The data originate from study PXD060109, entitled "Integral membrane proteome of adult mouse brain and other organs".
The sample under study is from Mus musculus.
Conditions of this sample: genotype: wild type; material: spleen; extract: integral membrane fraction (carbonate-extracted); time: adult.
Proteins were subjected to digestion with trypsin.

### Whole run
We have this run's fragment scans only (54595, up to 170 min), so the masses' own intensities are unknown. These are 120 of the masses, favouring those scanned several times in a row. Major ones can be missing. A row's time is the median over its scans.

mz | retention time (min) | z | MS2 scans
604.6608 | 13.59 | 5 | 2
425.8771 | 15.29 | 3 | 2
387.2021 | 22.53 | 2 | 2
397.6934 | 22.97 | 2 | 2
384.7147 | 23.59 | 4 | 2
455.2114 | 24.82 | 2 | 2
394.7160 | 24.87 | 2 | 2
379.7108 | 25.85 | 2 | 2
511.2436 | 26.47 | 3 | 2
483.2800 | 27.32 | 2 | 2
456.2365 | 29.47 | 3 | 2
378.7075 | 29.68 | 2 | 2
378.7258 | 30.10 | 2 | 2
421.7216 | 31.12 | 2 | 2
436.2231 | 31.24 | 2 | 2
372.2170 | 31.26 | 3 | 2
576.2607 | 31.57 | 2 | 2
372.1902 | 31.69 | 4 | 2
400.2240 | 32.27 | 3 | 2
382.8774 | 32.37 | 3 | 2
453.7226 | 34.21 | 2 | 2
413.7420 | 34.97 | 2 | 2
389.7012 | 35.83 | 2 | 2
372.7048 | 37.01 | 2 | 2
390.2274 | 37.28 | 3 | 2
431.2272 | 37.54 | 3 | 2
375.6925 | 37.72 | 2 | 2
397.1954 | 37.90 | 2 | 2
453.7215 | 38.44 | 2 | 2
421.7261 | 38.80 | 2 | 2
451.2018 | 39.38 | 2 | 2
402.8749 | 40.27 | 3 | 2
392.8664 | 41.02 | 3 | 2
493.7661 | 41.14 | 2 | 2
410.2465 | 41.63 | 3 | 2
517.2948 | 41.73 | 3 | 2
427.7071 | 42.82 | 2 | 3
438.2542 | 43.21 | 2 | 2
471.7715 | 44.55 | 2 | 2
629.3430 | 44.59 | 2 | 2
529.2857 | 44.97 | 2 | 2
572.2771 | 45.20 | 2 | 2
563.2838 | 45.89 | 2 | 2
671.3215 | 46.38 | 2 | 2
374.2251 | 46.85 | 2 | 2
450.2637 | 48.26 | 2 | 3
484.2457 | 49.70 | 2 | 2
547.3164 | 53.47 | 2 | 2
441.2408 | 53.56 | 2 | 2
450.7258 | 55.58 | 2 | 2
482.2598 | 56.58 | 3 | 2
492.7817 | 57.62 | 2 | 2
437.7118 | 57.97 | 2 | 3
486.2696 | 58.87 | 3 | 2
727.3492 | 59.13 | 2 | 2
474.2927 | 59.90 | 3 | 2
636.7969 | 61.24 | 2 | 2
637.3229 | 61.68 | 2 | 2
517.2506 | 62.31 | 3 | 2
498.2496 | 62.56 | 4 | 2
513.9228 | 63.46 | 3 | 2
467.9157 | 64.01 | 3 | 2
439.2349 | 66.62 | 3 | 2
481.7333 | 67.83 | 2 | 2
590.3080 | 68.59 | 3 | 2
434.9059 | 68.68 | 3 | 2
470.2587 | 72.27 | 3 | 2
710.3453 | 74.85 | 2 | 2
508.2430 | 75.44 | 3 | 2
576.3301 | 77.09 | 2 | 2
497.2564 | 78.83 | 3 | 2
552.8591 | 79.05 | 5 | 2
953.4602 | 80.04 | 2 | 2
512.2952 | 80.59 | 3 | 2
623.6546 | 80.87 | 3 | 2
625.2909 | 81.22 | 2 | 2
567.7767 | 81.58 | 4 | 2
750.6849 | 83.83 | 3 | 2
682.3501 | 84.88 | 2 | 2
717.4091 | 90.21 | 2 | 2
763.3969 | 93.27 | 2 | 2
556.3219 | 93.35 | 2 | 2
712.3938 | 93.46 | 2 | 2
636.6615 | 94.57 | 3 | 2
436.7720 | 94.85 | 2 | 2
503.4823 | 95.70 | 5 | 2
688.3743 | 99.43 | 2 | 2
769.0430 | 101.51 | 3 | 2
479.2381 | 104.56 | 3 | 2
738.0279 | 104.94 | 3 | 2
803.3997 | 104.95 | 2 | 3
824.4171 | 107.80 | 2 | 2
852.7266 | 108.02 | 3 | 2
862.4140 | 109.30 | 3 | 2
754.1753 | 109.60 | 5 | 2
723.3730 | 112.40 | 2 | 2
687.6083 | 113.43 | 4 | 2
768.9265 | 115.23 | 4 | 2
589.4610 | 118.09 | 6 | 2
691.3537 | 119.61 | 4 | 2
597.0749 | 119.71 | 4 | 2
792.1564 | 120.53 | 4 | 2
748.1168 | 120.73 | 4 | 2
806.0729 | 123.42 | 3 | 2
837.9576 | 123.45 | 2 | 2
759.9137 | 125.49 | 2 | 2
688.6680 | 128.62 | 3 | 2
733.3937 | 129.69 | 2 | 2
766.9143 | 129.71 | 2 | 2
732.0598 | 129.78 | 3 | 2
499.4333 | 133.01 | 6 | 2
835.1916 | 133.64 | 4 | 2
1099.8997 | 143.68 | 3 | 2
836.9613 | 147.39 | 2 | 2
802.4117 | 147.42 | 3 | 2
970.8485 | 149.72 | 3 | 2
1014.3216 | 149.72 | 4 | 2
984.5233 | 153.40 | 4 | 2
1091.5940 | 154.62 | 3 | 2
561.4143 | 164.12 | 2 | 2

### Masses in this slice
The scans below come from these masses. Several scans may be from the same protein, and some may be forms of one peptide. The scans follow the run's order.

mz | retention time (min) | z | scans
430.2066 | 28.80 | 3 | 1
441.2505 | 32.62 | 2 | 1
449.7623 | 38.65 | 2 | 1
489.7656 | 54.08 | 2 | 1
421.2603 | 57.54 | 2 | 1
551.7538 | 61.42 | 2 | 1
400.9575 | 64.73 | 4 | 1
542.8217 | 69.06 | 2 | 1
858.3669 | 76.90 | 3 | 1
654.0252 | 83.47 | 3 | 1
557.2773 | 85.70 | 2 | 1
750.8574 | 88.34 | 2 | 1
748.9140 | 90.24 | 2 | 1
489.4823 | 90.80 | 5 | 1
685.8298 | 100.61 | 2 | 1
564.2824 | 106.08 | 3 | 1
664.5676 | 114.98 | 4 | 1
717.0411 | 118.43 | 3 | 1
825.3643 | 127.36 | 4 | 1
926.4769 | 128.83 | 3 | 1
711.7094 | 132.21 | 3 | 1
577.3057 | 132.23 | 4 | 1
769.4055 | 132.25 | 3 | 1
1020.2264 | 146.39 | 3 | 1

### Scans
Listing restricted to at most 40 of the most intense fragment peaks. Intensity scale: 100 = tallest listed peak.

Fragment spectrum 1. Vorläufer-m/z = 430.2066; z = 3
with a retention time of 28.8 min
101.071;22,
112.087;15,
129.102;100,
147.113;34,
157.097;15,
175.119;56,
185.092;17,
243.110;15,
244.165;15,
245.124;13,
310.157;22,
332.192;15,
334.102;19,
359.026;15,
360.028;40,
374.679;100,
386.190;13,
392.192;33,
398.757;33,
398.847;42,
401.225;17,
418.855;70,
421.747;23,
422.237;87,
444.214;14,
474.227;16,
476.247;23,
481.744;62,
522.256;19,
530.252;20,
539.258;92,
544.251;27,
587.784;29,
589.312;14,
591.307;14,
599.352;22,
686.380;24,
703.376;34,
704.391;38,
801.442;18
Interpreted peaks: 175.119 (y1 +R) | 310.157 (y4^2 +QC[Carbamidomethyl]R) | 374.679 (y5^2 +E) | 481.744 (y7^2 +TI) | 539.258 (y8^2 +D) | 587.784 (y9^2 +P) | 392.192 (y9^3) | 474.227 (y3-NH3) | 530.252 (y8-H2O^2) | 101.071 (immonium Q) | 112.087 (immonium R-NH3)
Matches:
1. NPDTIEQC[Carbamidomethyl]RR, probability 0.99
Looks chimeric with: RLESISR (2+), giving 591.307 (y5) | 599.352 (b5) | 686.380 (b6) | 704.391 (y6)

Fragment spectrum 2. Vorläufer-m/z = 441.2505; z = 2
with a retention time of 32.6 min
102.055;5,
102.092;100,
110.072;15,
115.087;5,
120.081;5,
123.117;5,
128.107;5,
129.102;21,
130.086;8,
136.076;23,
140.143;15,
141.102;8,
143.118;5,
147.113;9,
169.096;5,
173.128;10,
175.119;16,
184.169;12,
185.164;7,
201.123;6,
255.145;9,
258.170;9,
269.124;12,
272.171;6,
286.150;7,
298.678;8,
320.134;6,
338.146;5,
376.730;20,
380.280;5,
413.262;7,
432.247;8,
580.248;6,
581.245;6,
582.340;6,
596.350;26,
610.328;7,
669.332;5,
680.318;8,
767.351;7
Interpreted peaks: 175.119 (y1 +R) | 272.171 (y2 +P) | 596.350 (y5 +PNL) | 298.678 (y5^2) | 376.730 (y6^2 +R) | 286.150 (b2 +ER) | 610.328 (b5 +PNL) | 255.145 (y2-NH3) | 269.124 (b2-NH3) | 102.055 (a1) | 432.247 (p-H2O^2)
Matches:
1. ERPNLPR, probability 0.99

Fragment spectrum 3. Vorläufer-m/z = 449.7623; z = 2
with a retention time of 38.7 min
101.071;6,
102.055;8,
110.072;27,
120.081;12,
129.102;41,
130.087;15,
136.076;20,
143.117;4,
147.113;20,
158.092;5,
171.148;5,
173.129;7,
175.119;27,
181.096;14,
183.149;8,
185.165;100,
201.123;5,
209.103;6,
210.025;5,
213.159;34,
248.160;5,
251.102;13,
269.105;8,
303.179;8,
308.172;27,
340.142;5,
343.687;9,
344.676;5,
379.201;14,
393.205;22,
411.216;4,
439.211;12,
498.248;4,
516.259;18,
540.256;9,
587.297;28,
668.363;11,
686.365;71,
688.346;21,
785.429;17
Interpreted peaks: 147.113 (y1 +K) | 248.160 (y2 +T) | 379.201 (y3 +M) | 516.259 (y4 +H) | 587.297 (y5 +A) | 686.365 (y6 +V) | 343.687 (y6^2) | 785.429 (y7 +V) | 213.159 (b2 +LV) | 129.102 (y1-H2O) | 130.087 (y1-NH3) | 498.248 (y4-H2O) | 185.165 (a2) | 209.103 (AH internal) | 269.105 (HM internal) | 308.172 (VAH internal) | 340.142 (AHM internal) | 439.211 (VAHM internal) | 110.072 (immonium H)
Matches:
1. LVVAHMTK, probability 0.99

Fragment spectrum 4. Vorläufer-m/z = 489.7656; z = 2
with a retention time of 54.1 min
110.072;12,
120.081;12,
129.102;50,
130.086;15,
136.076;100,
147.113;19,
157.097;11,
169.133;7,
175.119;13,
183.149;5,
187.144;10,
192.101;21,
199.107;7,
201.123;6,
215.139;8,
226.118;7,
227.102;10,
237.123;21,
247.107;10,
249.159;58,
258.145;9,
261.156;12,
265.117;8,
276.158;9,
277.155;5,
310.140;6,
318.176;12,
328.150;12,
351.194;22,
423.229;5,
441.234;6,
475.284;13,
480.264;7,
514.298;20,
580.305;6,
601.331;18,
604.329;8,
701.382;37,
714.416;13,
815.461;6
Interpreted peaks: 147.113 (y1 +K) | 318.176 (y3 +NG) | 514.298 (y5 +PV) | 601.331 (y6 +S) | 714.416 (y7 +L) | 815.461 (y8 +T) | 265.117 (b2 +YT) | 129.102 (y1-H2O) | 130.086 (y1-NH3) | 247.107 (b2-H2O) | 237.123 (a2) | 136.076 (immonium Y)
Matches:
1. YTLSPVNGK, probability 0.98

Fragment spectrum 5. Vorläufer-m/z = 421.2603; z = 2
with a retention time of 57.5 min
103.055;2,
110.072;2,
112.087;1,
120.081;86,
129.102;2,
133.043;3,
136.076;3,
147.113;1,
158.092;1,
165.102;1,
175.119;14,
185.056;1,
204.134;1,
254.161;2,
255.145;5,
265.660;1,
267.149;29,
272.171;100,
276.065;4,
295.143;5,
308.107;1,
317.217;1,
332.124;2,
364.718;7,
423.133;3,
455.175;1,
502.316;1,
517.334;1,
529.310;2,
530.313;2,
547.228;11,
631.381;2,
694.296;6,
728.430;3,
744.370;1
Interpreted peaks: 147.113 (y1 +K) | 204.134 (y2 +G) | 317.217 (y3 +L) | 517.334 (y5 +TV) | 631.381 (y6 +N) | 728.430 (y7 +P) | 364.718 (y7^2) | 129.102 (y1-H2O)
Matches:
1. LPNTVLGK, probability 0.90

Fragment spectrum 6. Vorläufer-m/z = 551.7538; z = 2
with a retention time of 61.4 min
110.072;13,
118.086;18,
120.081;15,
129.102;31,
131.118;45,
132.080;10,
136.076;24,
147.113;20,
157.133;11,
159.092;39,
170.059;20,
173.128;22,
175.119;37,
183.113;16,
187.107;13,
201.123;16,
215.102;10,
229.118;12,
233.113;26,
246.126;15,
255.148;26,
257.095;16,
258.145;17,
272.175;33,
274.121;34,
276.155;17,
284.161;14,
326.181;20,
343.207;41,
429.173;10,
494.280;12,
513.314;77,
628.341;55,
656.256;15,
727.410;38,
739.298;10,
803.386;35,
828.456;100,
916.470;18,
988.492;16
Interpreted peaks: none made
Matches: no reliable match
A peptide near this m/z would explain some peaks: IC[Carbamidomethyl]TVDGIPAR (2+), giving 175.119 (y1) | 274.121 (b2) | 343.207 (y3) | 513.314 (y5) | 628.341 (y6) | 727.410 (y7) | 828.456 (y8) | 988.492 (y9)

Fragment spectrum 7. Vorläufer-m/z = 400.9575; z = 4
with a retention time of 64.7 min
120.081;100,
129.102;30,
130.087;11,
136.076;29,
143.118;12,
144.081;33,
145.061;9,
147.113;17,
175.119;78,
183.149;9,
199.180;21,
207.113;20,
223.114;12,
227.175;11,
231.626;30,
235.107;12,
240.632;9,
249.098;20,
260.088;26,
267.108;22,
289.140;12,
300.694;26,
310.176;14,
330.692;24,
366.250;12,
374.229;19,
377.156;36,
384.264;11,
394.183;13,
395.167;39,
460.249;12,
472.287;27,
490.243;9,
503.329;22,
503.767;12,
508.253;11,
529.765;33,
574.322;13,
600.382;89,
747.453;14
Interpreted peaks: 147.113 (y1 +K) | 503.329 (y4 +SLR) | 600.382 (y5 +P) | 300.694 (y5^2) | 747.453 (y6 +F) | 374.229 (y6^2) | 460.249 (y8^2 +GD) | 503.767 (y9^2 +S) | 267.108 (b2 +EH) | 395.167 (b3 +Q) | 508.253 (b4 +I) | 129.102 (y1-H2O) | 130.087 (y1-NH3) | 249.098 (b2-H2O) | 377.156 (b3-H2O) | 490.243 (b4-H2O) | 289.140 (b5-H2O^2) | 145.061 (SG internal) | 260.088 (SGD internal) | 120.081 (immonium F)
Matches:
1. EHQISSGDFPSLRK, probability 0.99

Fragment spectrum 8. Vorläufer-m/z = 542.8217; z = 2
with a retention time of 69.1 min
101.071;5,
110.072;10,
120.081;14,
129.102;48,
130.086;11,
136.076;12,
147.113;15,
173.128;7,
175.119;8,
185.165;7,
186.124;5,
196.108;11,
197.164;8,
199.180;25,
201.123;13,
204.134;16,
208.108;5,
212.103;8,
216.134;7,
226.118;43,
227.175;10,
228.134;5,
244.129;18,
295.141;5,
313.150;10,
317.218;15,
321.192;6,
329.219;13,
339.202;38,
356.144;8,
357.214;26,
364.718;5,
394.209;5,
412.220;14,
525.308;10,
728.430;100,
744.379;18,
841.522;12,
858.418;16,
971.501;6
Compared with scan 5, this peptide measures about 243.12 Da heavier. Recurring here: scan 5's y1, y2, y3, y7 and y7^2.
Interpreted peaks: 147.113 (y1 +K) | 204.134 (y2 +G) | 317.218 (y3 +L) | 728.430 (y7) | 364.718 (y7^2) | 841.522 (y8 +L) | 244.129 (b2 +[Formyl]-SK) | 357.214 (b3 +L) | 129.102 (y1-H2O) | 130.086 (y1-NH3) | 186.124 (y2-H2O) | 226.118 (b2-H2O) | 339.202 (b3-H2O) | 216.134 (a2) | 329.219 (a3) | 173.128 (TV-CO internal) | 201.123 (TV internal) | 212.103 (PN internal) | 295.141 (PNT-H2O internal) | 313.150 (PNT internal) | 412.220 (PNTV internal)
Matches:
1. [Formyl]-SKLPNTVLGK, probability 0.80
2. S[Formyl]KLPNTVLGK, probability 0.10

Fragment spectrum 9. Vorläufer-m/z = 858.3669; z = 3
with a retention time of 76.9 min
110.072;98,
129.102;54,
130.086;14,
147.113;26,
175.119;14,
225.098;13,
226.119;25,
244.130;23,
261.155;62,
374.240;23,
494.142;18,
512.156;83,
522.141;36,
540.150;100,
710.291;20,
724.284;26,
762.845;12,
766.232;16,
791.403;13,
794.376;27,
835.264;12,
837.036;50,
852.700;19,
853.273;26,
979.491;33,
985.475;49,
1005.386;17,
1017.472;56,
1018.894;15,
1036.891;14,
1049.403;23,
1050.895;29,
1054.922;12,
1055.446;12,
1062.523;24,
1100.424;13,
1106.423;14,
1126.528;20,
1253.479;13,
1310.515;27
Interpreted peaks: 147.113 (y1 +K) | 261.155 (y2 +N) | 374.240 (y3 +L) | 791.403 (y7) | 979.491 (y9 +ST) | 1126.528 (y10 +M[Oxidation]) | 762.845 (y14^2) | 1017.472 (y19^2) | 540.150 (b5) | 766.232 (b7 +PE) | 853.273 (b8 +S) | 1049.403 (b10 +PV) | 1106.423 (b11 +G) | 1253.479 (b12 +F) | 1310.515 (b13 +G) | 724.284 (b14^2 +H) | 1050.895 (b20^2) | 1100.424 (b21^2 +V) | 129.102 (y1-H2O) | 130.086 (y1-NH3) | 244.130 (y2-NH3) | 1062.523 (y10-CH4SO) | 985.475 (y19-CH4SO^2) | 522.141 (b5-H2O) | 835.264 (b8-H2O) | 512.156 (a5) | 837.036 (p-CH4SO^3) | 852.700 (p-NH3^3) | 225.098 (SH internal) | 110.072 (immonium H)
Matches:
1. C[Pyro-carbamidomethyl]GDSHPESPVGFGHM[Oxidation]STTGC[Carbamidomethyl]VLNK, probability 0.70

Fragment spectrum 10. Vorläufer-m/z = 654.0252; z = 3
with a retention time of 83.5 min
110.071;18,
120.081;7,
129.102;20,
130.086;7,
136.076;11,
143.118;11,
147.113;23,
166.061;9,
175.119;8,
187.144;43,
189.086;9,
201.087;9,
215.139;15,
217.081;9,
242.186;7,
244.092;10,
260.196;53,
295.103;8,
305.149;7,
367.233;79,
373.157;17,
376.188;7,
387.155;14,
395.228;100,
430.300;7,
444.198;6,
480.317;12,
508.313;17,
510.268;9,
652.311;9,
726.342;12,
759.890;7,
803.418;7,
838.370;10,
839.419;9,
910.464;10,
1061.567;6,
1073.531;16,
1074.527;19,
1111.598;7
Interpreted peaks: 147.113 (y1 +K) | 1061.567 (y9) | 215.139 (b2 +TI) | 129.102 (y1-H2O) | 130.086 (y1-NH3) | 187.144 (a2)
Matches:
1. TILQTDQVLTDKEIQSK, probability 0.60

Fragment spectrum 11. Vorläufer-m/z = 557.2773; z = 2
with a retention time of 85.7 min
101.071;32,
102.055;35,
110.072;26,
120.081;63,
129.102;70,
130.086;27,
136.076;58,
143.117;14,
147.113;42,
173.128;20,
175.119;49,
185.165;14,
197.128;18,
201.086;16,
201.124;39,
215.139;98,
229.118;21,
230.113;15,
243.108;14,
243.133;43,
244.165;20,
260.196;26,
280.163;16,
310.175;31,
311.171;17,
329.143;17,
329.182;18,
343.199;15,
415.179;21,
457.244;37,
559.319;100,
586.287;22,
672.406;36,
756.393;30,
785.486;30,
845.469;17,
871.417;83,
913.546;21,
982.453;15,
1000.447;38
Interpreted peaks: 147.113 (y1 +K) | 310.175 (y2 +Y) | 457.244 (y3 +F) | 586.287 (y4 +E) | 756.393 (y6 +GI) | 871.417 (y7 +D) | 243.133 (b2 +LE) | 415.179 (b4 +DG) | 129.102 (y1-H2O) | 130.086 (y1-NH3) | 982.453 (y8-H2O) | 215.139 (a2) | 102.055 (immonium E) | 120.081 (immonium F) | 136.076 (immonium Y)
Matches:
1. LEDGIEFYK, probability 0.99

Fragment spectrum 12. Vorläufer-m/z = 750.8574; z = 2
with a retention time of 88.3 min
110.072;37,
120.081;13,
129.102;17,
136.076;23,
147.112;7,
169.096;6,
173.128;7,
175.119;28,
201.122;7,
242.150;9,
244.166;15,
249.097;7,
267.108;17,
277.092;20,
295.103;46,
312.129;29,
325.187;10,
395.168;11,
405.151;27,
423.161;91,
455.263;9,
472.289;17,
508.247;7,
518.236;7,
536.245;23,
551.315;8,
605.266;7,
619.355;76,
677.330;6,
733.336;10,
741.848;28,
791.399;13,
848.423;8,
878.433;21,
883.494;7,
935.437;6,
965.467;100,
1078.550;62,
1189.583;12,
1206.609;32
Interpreted peaks: 175.119 (y1 +R) | 472.289 (y4 +PSL) | 619.355 (y5 +F) | 791.399 (y7 +GD) | 878.433 (y8 +S) | 965.467 (y9 +S) | 1078.550 (y10 +I) | 1206.609 (y11 +Q) | 295.103 (b2 +[Formyl]-EH) | 423.161 (b3 +Q) | 536.245 (b4 +I) | 455.263 (y4-NH3) | 1189.583 (y11-NH3) | 277.092 (b2-H2O) | 405.151 (b3-H2O) | 518.236 (b4-H2O) | 605.266 (b5-H2O) | 267.108 (a2) | 395.168 (a3) | 508.247 (a4) | 741.848 (p-H2O^2) | 173.128 (IS-CO internal) | 201.122 (IS internal) | 242.150 (QI internal) | 110.072 (immonium H) | 120.081 (immonium F)
Matches:
1. [Formyl]-EHQISSGDFPSLR, probability 0.85

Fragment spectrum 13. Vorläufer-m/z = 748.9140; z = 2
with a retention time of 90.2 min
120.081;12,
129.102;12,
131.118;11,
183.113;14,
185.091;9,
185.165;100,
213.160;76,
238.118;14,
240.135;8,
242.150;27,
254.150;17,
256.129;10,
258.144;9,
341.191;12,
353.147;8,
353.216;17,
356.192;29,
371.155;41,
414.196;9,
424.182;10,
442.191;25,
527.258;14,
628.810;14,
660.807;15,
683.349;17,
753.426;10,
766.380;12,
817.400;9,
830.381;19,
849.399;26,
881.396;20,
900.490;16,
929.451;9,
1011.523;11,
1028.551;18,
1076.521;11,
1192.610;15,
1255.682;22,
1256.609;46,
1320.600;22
Interpreted peaks: 341.191 (y3 +GHK) | 753.426 (y7) | 900.490 (y8 +F) | 1028.551 (y9 +Q) | 1255.682 (y11 +NI) | 242.150 (b2 +IQ) | 356.192 (b3 +N) | 129.102 (y1-H2O) | 1011.523 (y9-NH3) | 120.081 (immonium F)
Matches:
1. IQNIQFEAIVGHK, probability 0.99

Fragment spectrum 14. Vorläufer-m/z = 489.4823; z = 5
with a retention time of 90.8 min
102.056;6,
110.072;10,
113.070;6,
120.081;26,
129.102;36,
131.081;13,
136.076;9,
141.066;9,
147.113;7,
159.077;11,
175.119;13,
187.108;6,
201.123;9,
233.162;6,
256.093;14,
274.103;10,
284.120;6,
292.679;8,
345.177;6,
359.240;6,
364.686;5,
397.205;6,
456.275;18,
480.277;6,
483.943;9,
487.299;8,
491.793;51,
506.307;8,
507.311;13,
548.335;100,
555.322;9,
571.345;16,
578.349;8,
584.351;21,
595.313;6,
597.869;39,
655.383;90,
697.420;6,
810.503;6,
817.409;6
Interpreted peaks: 175.119 (y1 +R) | 487.299 (y4 +PSK) | 584.351 (y5 +P) | 292.679 (y5^2) | 571.345 (y10^2) | 595.313 (b11^2) | 102.056 (immonium E) | 110.072 (immonium H)
Matches:
1. VKLEGHELPADLPPHLIPPSKR, probability 0.60

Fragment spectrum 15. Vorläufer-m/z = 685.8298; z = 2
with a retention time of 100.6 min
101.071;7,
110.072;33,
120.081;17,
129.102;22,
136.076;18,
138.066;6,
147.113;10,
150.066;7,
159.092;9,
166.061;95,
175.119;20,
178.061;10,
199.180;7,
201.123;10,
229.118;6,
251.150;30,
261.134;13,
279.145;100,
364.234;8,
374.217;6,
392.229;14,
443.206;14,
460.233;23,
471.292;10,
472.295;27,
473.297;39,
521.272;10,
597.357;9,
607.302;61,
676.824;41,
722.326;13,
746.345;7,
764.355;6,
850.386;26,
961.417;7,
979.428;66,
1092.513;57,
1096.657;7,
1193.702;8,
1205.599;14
Interpreted peaks: 175.119 (y1 +R) | 460.233 (y4 +PGM) | 607.302 (y5 +F) | 722.326 (y6 +D) | 850.386 (y7 +Q) | 979.428 (y8 +E) | 1092.513 (y9 +I) | 1205.599 (y10 +L) | 166.061 (b1 +[Formyl]-H) | 279.145 (b2 +L) | 392.229 (b3 +I) | 521.272 (b4 +E) | 764.355 (b6 +QD) | 443.206 (y4-NH3) | 961.417 (y8-H2O) | 261.134 (b2-H2O) | 374.217 (b3-H2O) | 746.345 (b6-H2O) | 138.066 (a1) | 251.150 (a2) | 364.234 (a3) | 676.824 (p-H2O^2) | 101.071 (immonium Q) | 110.072 (immonium H) | 120.081 (immonium F)
Matches:
1. [Formyl]-HLIEQDFPGMR, probability 0.90

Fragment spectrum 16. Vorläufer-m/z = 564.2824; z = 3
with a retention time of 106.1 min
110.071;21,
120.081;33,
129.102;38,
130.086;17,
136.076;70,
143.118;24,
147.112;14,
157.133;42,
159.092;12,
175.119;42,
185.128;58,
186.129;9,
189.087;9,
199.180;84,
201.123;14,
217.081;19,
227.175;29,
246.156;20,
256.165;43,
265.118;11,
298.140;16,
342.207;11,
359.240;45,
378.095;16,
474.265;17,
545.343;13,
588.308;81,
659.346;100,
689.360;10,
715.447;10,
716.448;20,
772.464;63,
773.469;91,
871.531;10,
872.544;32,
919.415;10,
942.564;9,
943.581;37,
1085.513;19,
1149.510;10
Interpreted peaks: 175.119 (y1 +R) | 246.156 (y2 +A) | 359.240 (y3 +I) | 474.265 (y4 +D) | 588.308 (y5 +N) | 659.346 (y6 +A) | 1149.510 (y10) | 227.175 (b2 +LL) | 342.207 (b3 +D) | 919.415 (b8) | 1085.513 (b10-H2O) | 199.180 (a2) | 378.095 (DDM[Oxidation] internal)
Matches:
1. LLDTVDDM[Oxidation]LANDIAR, probability 0.99
Looks chimeric with: ALAVGGLGSIIR (2+), giving 185.128 (b2) | 256.165 (b3) | 545.343 (y5) | 715.447 (y7) | 772.464 (y8) | 871.531 (y9)

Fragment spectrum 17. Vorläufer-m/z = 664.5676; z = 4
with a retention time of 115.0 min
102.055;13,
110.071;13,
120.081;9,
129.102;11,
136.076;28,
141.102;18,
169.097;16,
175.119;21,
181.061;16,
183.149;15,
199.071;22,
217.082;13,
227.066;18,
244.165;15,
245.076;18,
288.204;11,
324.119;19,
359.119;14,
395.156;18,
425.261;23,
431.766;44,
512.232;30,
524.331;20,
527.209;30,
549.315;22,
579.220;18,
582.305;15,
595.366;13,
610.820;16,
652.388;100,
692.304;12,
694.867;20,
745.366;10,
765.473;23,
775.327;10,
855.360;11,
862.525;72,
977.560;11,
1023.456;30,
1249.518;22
Interpreted peaks: 175.119 (y1 +R) | 288.204 (y2 +L) | 425.261 (y3 +H) | 524.331 (y4 +V) | 595.366 (y5 +A) | 652.388 (y6 +G) | 765.473 (y7 +L) | 862.525 (y8 +P) | 431.766 (y8^2) | 977.560 (y9 +D) | 582.305 (y11^2 +GE) | 610.820 (y12^2 +G) | 694.867 (y14^2 +PA) | 245.076 (b2 +ED) | 775.327 (b14^2) | 227.066 (b2-H2O) | 324.119 (b3-H2O) | 395.156 (b4-H2O) | 1249.518 (b10-H2O) | 102.055 (a1) | 217.082 (a2) | 141.102 (PA-CO internal) | 169.097 (PA internal) | 359.119 (GGED internal) | 527.209 (PAGGED internal) | 579.220 (HYYD internal) | 745.366 (PAYLHY internal) | 110.071 (immonium H) | 136.076 (immonium Y)
Matches:
1. EDPAYLHYYDPAGGEDPLGAVHLR, probability 0.99

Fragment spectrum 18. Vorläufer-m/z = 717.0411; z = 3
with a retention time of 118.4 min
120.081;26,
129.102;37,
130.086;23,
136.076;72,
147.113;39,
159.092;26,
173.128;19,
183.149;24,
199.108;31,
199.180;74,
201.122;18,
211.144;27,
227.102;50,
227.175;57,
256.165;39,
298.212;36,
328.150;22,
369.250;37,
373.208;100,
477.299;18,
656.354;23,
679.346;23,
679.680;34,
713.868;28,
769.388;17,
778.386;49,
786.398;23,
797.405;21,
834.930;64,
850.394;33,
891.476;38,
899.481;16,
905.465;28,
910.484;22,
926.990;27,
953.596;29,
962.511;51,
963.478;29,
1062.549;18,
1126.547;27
Interpreted peaks: 147.113 (y1 +K) | 373.208 (y3 +PE) | 850.394 (y7) | 963.478 (y8 +L) | 1126.547 (y9 +Y) | 905.465 (y16^2) | 679.346 (y18^3 +PE) | 211.144 (b2 +LP) | 910.484 (b9) | 129.102 (y1-H2O) | 130.086 (y1-NH3) | 786.398 (y7-CH4SO) | 899.481 (y8-CH4SO) | 1062.549 (y9-CH4SO) | 183.149 (a2) | 328.150 (PET internal) | 136.076 (immonium Y) | 679.680 (y18^3 M+1)
Matches:
1. LPETIDLGALYLSM[Oxidation]KDPEK, probability 0.90

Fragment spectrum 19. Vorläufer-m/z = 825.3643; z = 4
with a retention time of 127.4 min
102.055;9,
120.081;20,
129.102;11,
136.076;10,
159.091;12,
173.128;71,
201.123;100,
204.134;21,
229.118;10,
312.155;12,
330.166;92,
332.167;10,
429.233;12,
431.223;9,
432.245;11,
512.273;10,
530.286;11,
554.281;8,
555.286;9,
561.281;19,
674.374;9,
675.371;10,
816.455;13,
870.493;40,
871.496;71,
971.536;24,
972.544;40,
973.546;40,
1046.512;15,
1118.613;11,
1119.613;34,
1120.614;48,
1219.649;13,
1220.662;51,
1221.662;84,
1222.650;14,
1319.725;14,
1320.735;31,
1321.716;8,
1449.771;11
Interpreted peaks: 204.134 (y2 +GK) | 816.455 (y7) | 1046.512 (y9 +DD) | 129.102 (y1-H2O) | 102.055 (immonium E) | 120.081 (immonium F) | 136.076 (immonium Y) | 159.091 (immonium W)
Matches:
1. GGAFDGTM[Oxidation]NGPFGHGYGEGAGEGIDDVEWVVGK, probability 0.60
Looks chimeric with: SLEVTFTPVIEDIGK (2+), giving 201.123 (b2) | 330.166 (b3) | 429.233 (b4) | 432.245 (y4) | 674.374 (y6) | 870.493 (y8) | 971.536 (y9) | 1118.613 (y10) | 1219.649 (y11)

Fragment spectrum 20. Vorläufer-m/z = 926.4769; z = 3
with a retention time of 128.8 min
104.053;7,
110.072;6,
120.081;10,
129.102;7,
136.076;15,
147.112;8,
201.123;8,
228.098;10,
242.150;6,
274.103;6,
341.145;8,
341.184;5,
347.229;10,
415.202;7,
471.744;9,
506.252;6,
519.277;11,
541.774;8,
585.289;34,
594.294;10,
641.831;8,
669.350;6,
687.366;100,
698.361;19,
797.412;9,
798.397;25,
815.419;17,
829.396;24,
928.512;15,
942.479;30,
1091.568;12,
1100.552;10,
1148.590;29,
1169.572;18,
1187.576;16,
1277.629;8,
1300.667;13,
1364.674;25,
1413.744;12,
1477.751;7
Interpreted peaks: 147.112 (y1 +K) | 347.229 (y3 +LS) | 519.277 (y5 +GD) | 687.366 (y7 +PA) | 815.419 (y8 +Q) | 928.512 (y9 +L) | 1091.568 (y10 +Y) | 1148.590 (y11 +G) | 1277.629 (y12 +E) | 1364.674 (y13 +S) | 1477.751 (y14 +L) | 698.361 (b6) | 829.396 (b7 +M) | 415.202 (b7^2) | 942.479 (b8 +I) | 471.744 (b8^2) | 1100.552 (b10 +SA) | 1187.576 (b11 +S) | 594.294 (b11^2) | 1300.667 (b12 +L) | 1413.744 (b13 +L) | 129.102 (y1-H2O) | 669.350 (y7-H2O) | 797.412 (y8-H2O) | 798.397 (y8-NH3) | 506.252 (b9-H2O^2) | 541.774 (b10-H2O^2) | 1169.572 (b11-H2O) | 585.289 (b11-H2O^2) | 641.831 (b12-H2O^2) | 201.123 (IS internal) | 242.150 (LQ internal) | 274.103 (SEG internal) | 341.145 (PAGD internal) | 104.053 (immonium M) | 136.076 (immonium Y)
Matches:
1. NRQEGLMISASLLSEGYLQPAGDLSK, probability 0.99

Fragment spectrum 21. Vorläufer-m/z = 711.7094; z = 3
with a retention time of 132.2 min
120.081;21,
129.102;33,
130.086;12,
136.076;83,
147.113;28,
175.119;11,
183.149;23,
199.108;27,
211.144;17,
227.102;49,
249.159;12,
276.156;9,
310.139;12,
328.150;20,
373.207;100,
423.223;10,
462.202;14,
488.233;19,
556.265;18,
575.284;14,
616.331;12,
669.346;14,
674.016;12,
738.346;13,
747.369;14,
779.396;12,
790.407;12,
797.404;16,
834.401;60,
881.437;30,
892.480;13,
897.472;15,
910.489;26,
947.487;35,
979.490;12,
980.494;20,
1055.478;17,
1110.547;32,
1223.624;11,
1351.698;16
Against scan 18, the neutral mass is about 16.00 Da lighter. The peaks in common include that scan's b2, b9, y1 and y3. Shifted by that mass, divided by the ion's charge: that scan's y7 to 834.401, y8 to 947.487, y9 to 1110.547, y16^2 to 897.472, y18^3 to 674.016.
Interpreted peaks: 147.113 (y1 +K) | 276.156 (y2 +E) | 373.207 (y3 +P) | 488.233 (y4 +D) | 616.331 (y5 +K) | 747.369 (y6 +M) | 834.401 (y7 +S) | 947.487 (y8 +L) | 1110.547 (y9 +Y) | 1223.624 (y10 +L) | 1351.698 (y12 +GA) | 790.407 (y14^2 +DL) | 897.472 (y16^2 +TI) | 674.016 (y18^3 +PE) | 211.144 (b2 +LP) | 669.346 (b6) | 910.489 (b9 +LGA) | 129.102 (y1-H2O) | 130.086 (y1-NH3) | 423.223 (b4-H2O) | 892.480 (b9-H2O) | 183.149 (a2) | 199.108 (PE-CO internal) | 227.102 (PE internal) | 310.139 (PET-H2O internal) | 328.150 (PET internal) | 462.202 (SMKD internal) | 556.265 (PETID internal) | 136.076 (immonium Y)
Matches:
1. LPETIDLGALYLSMKDPEK, probability 0.99

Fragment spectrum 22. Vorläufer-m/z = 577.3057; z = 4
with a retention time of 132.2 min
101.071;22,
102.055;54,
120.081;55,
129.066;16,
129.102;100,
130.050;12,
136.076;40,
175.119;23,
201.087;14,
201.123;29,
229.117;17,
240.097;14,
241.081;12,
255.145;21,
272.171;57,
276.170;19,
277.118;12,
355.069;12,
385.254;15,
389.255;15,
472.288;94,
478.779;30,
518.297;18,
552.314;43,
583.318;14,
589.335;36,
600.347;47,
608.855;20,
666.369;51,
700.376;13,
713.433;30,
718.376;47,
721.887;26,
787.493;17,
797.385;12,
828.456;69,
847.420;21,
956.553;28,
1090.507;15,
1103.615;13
Interpreted peaks: 175.119 (y1 +R) | 272.171 (y2 +P) | 385.254 (y3 +L) | 472.288 (y4 +S) | 600.347 (y5 +Q) | 713.433 (y6 +I) | 828.456 (y7 +D) | 956.553 (y8 +K) | 478.779 (y8^2) | 1103.615 (y9 +F) | 552.314 (y9^2) | 608.855 (y10^2 +L) | 666.369 (y11^2 +D) | 389.255 (b3 +KLF) | 518.297 (b4 +E) | 589.335 (b5 +A) | 718.376 (b6 +E) | 847.420 (b7 +E) | 1090.507 (b9 +QD) | 255.145 (y2-NH3) | 583.318 (y5-NH3) | 721.887 (y12-NH3^2) | 201.087 (EA internal) | 201.123 (SL internal) | 229.117 (DL internal) | 276.170 (FK internal) | 277.118 (FE internal) | 101.071 (immonium Q) | 102.055 (immonium E) | 120.081 (immonium F)
Matches:
1. KLFEAEEQDLFKDIQSLPR, probability 0.99

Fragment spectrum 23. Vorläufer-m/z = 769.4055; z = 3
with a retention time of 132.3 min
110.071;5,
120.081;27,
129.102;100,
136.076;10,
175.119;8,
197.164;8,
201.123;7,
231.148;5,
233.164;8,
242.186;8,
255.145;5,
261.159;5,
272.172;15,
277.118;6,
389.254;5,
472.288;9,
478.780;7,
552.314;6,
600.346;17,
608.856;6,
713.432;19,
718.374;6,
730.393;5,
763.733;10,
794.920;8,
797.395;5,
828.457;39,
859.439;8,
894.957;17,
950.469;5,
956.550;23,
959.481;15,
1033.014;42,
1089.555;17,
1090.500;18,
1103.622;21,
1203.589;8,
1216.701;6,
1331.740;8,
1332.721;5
Same neutral mass as scan 22, in a different charge state and at about the same time. Shared peaks include scan 22's y5, y6, y7, y8, y8^2, y9, y9^2 and y10^2.
Interpreted peaks: 175.119 (y1 +R) | 272.172 (y2 +P) | 472.288 (y4 +SL) | 600.346 (y5 +Q) | 713.432 (y6 +I) | 828.457 (y7 +D) | 956.550 (y8 +K) | 478.780 (y8^2) | 1103.622 (y9 +F) | 552.314 (y9^2) | 1216.701 (y10 +L) | 608.856 (y10^2) | 1331.740 (y11 +D) | 730.393 (y12^2 +Q) | 794.920 (y13^2 +E) | 859.439 (y14^2 +E) | 894.957 (y15^2 +A) | 959.481 (y16^2 +E) | 1033.014 (y17^2 +F) | 1089.555 (y18^2 +L) | 242.186 (b2 +KL) | 389.254 (b3 +F) | 718.374 (b6 +EAE) | 1090.500 (b9 +EQD) | 1203.589 (b10 +L) | 797.395 (b13^2 +FKD) | 255.145 (y2-NH3) | 950.469 (y16-H2O^2) | 763.733 (p-NH3^3) | 201.123 (SL internal) | 233.164 (LF-CO internal) | 261.159 (LF internal) | 277.118 (FE internal) | 120.081 (immonium F)
Matches:
1. KLFEAEEQDLFKDIQSLPR, probability 0.99

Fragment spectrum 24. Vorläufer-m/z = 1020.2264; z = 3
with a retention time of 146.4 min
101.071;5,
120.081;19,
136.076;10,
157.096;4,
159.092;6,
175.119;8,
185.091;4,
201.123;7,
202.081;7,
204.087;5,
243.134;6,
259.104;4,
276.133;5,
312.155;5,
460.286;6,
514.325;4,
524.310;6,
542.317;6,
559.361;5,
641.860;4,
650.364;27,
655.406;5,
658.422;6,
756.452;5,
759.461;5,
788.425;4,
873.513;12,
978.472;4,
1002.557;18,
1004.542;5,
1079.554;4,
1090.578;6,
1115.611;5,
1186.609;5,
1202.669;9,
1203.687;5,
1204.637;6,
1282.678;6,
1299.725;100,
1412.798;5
Interpreted peaks: 175.119 (y1 +R) | 460.286 (y4 +TLA) | 559.361 (y5 +V) | 658.422 (y6 +V) | 759.461 (y7 +T) | 873.513 (y8 +N) | 1002.557 (y9 +E) | 1202.669 (y11 +SI) | 1299.725 (y12 +P) | 650.364 (y12^2) | 1412.798 (y13 +L) | 243.134 (b2 +LE) | 542.317 (b5 +SLV) | 655.406 (b6 +L) | 756.452 (b7 +T) | 1204.637 (b11) | 641.860 (y12-NH3^2) | 312.155 (b3-H2O) | 524.310 (b5-H2O) | 514.325 (a5) | 157.096 (PS-CO internal) | 185.091 (PS internal) | 201.123 (SL internal) | 202.081 (NS internal) | 259.104 (NSG internal) | 136.076 (immonium Y)
Matches:
1. LESLVLTYVDAINSGALPSIENTVVTLAR, probability 0.99

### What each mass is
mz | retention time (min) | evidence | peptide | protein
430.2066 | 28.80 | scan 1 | NPDTIEQC[Carbamidomethyl]RR | Ergic3
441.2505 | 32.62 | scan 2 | ERPNLPR | Trabd
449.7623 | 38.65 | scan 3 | LVVAHMTK | Cept1
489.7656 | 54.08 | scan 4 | YTLSPVNGK | Ehd1
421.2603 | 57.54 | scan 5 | LPNTVLGK | Ehd1
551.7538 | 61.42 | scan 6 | unassigned | -
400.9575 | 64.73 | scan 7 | EHQISSGDFPSLRK | Ehd1
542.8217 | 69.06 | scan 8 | [Formyl]-SKLPNTVLGK (site uncertain) | Ehd1
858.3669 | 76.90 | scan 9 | C[Pyro-carbamidomethyl]GDSHPESPVGFGHM[Oxidation]STTGC[Carbamidomethyl]VLNK (uncertain) | Cept1, if the peptide is right
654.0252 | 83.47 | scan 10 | TILQTDQVLTDKEIQSK (uncertain) | Gbp5, if the peptide is right
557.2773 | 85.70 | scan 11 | LEDGIEFYK | Plek
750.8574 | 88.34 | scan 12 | [Formyl]-EHQISSGDFPSLR | Ehd1
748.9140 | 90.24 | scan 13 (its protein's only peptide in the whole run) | IQNIQFEAIVGHK | Hsd17b13 (rests on one peptide)
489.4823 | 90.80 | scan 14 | VKLEGHELPADLPPHLIPPSKR (uncertain) | Ehd1, if the peptide is right
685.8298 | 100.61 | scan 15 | [Formyl]-HLIEQDFPGMR | Ehd1
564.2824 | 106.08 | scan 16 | LLDTVDDM[Oxidation]LANDIAR | Ehd1
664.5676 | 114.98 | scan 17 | EDPAYLHYYDPAGGEDPLGAVHLR | Plek
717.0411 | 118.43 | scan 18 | LPETIDLGALYLSM[Oxidation]KDPEK | Plek
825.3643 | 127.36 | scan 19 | GGAFDGTM[Oxidation]NGPFGHGYGEGAGEGIDDVEWVVGK (uncertain) | Ehd1, if the peptide is right
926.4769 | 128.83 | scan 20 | NRQEGLMISASLLSEGYLQPAGDLSK | Plek
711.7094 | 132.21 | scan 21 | LPETIDLGALYLSMKDPEK | Plek
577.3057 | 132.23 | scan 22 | KLFEAEEQDLFKDIQSLPR | Ehd1
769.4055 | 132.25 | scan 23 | KLFEAEEQDLFKDIQSLPR | Ehd1
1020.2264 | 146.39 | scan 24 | LESLVLTYVDAINSGALPSIENTVVTLAR | Gbp5

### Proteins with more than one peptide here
- Scans 4, 5, 7, 8, 12, 15, 16, 22 and 23: 8 peptides of EH domain-containing protein 1 (Ehd1, Q9WVK4). These scans cover residues 77-87, 269-287, 345-358, 378-392, 453-461 and 474-483 of its 534 residues. Scans 14 and 19 may belong here too.
- Scans 11, 17, 18, 20 and 21: 4 peptides of Pleckstrin (Plek, Q9JHK5). These scans cover residues 29-37, 120-138, 173-198 and 270-293 of its 350 residues.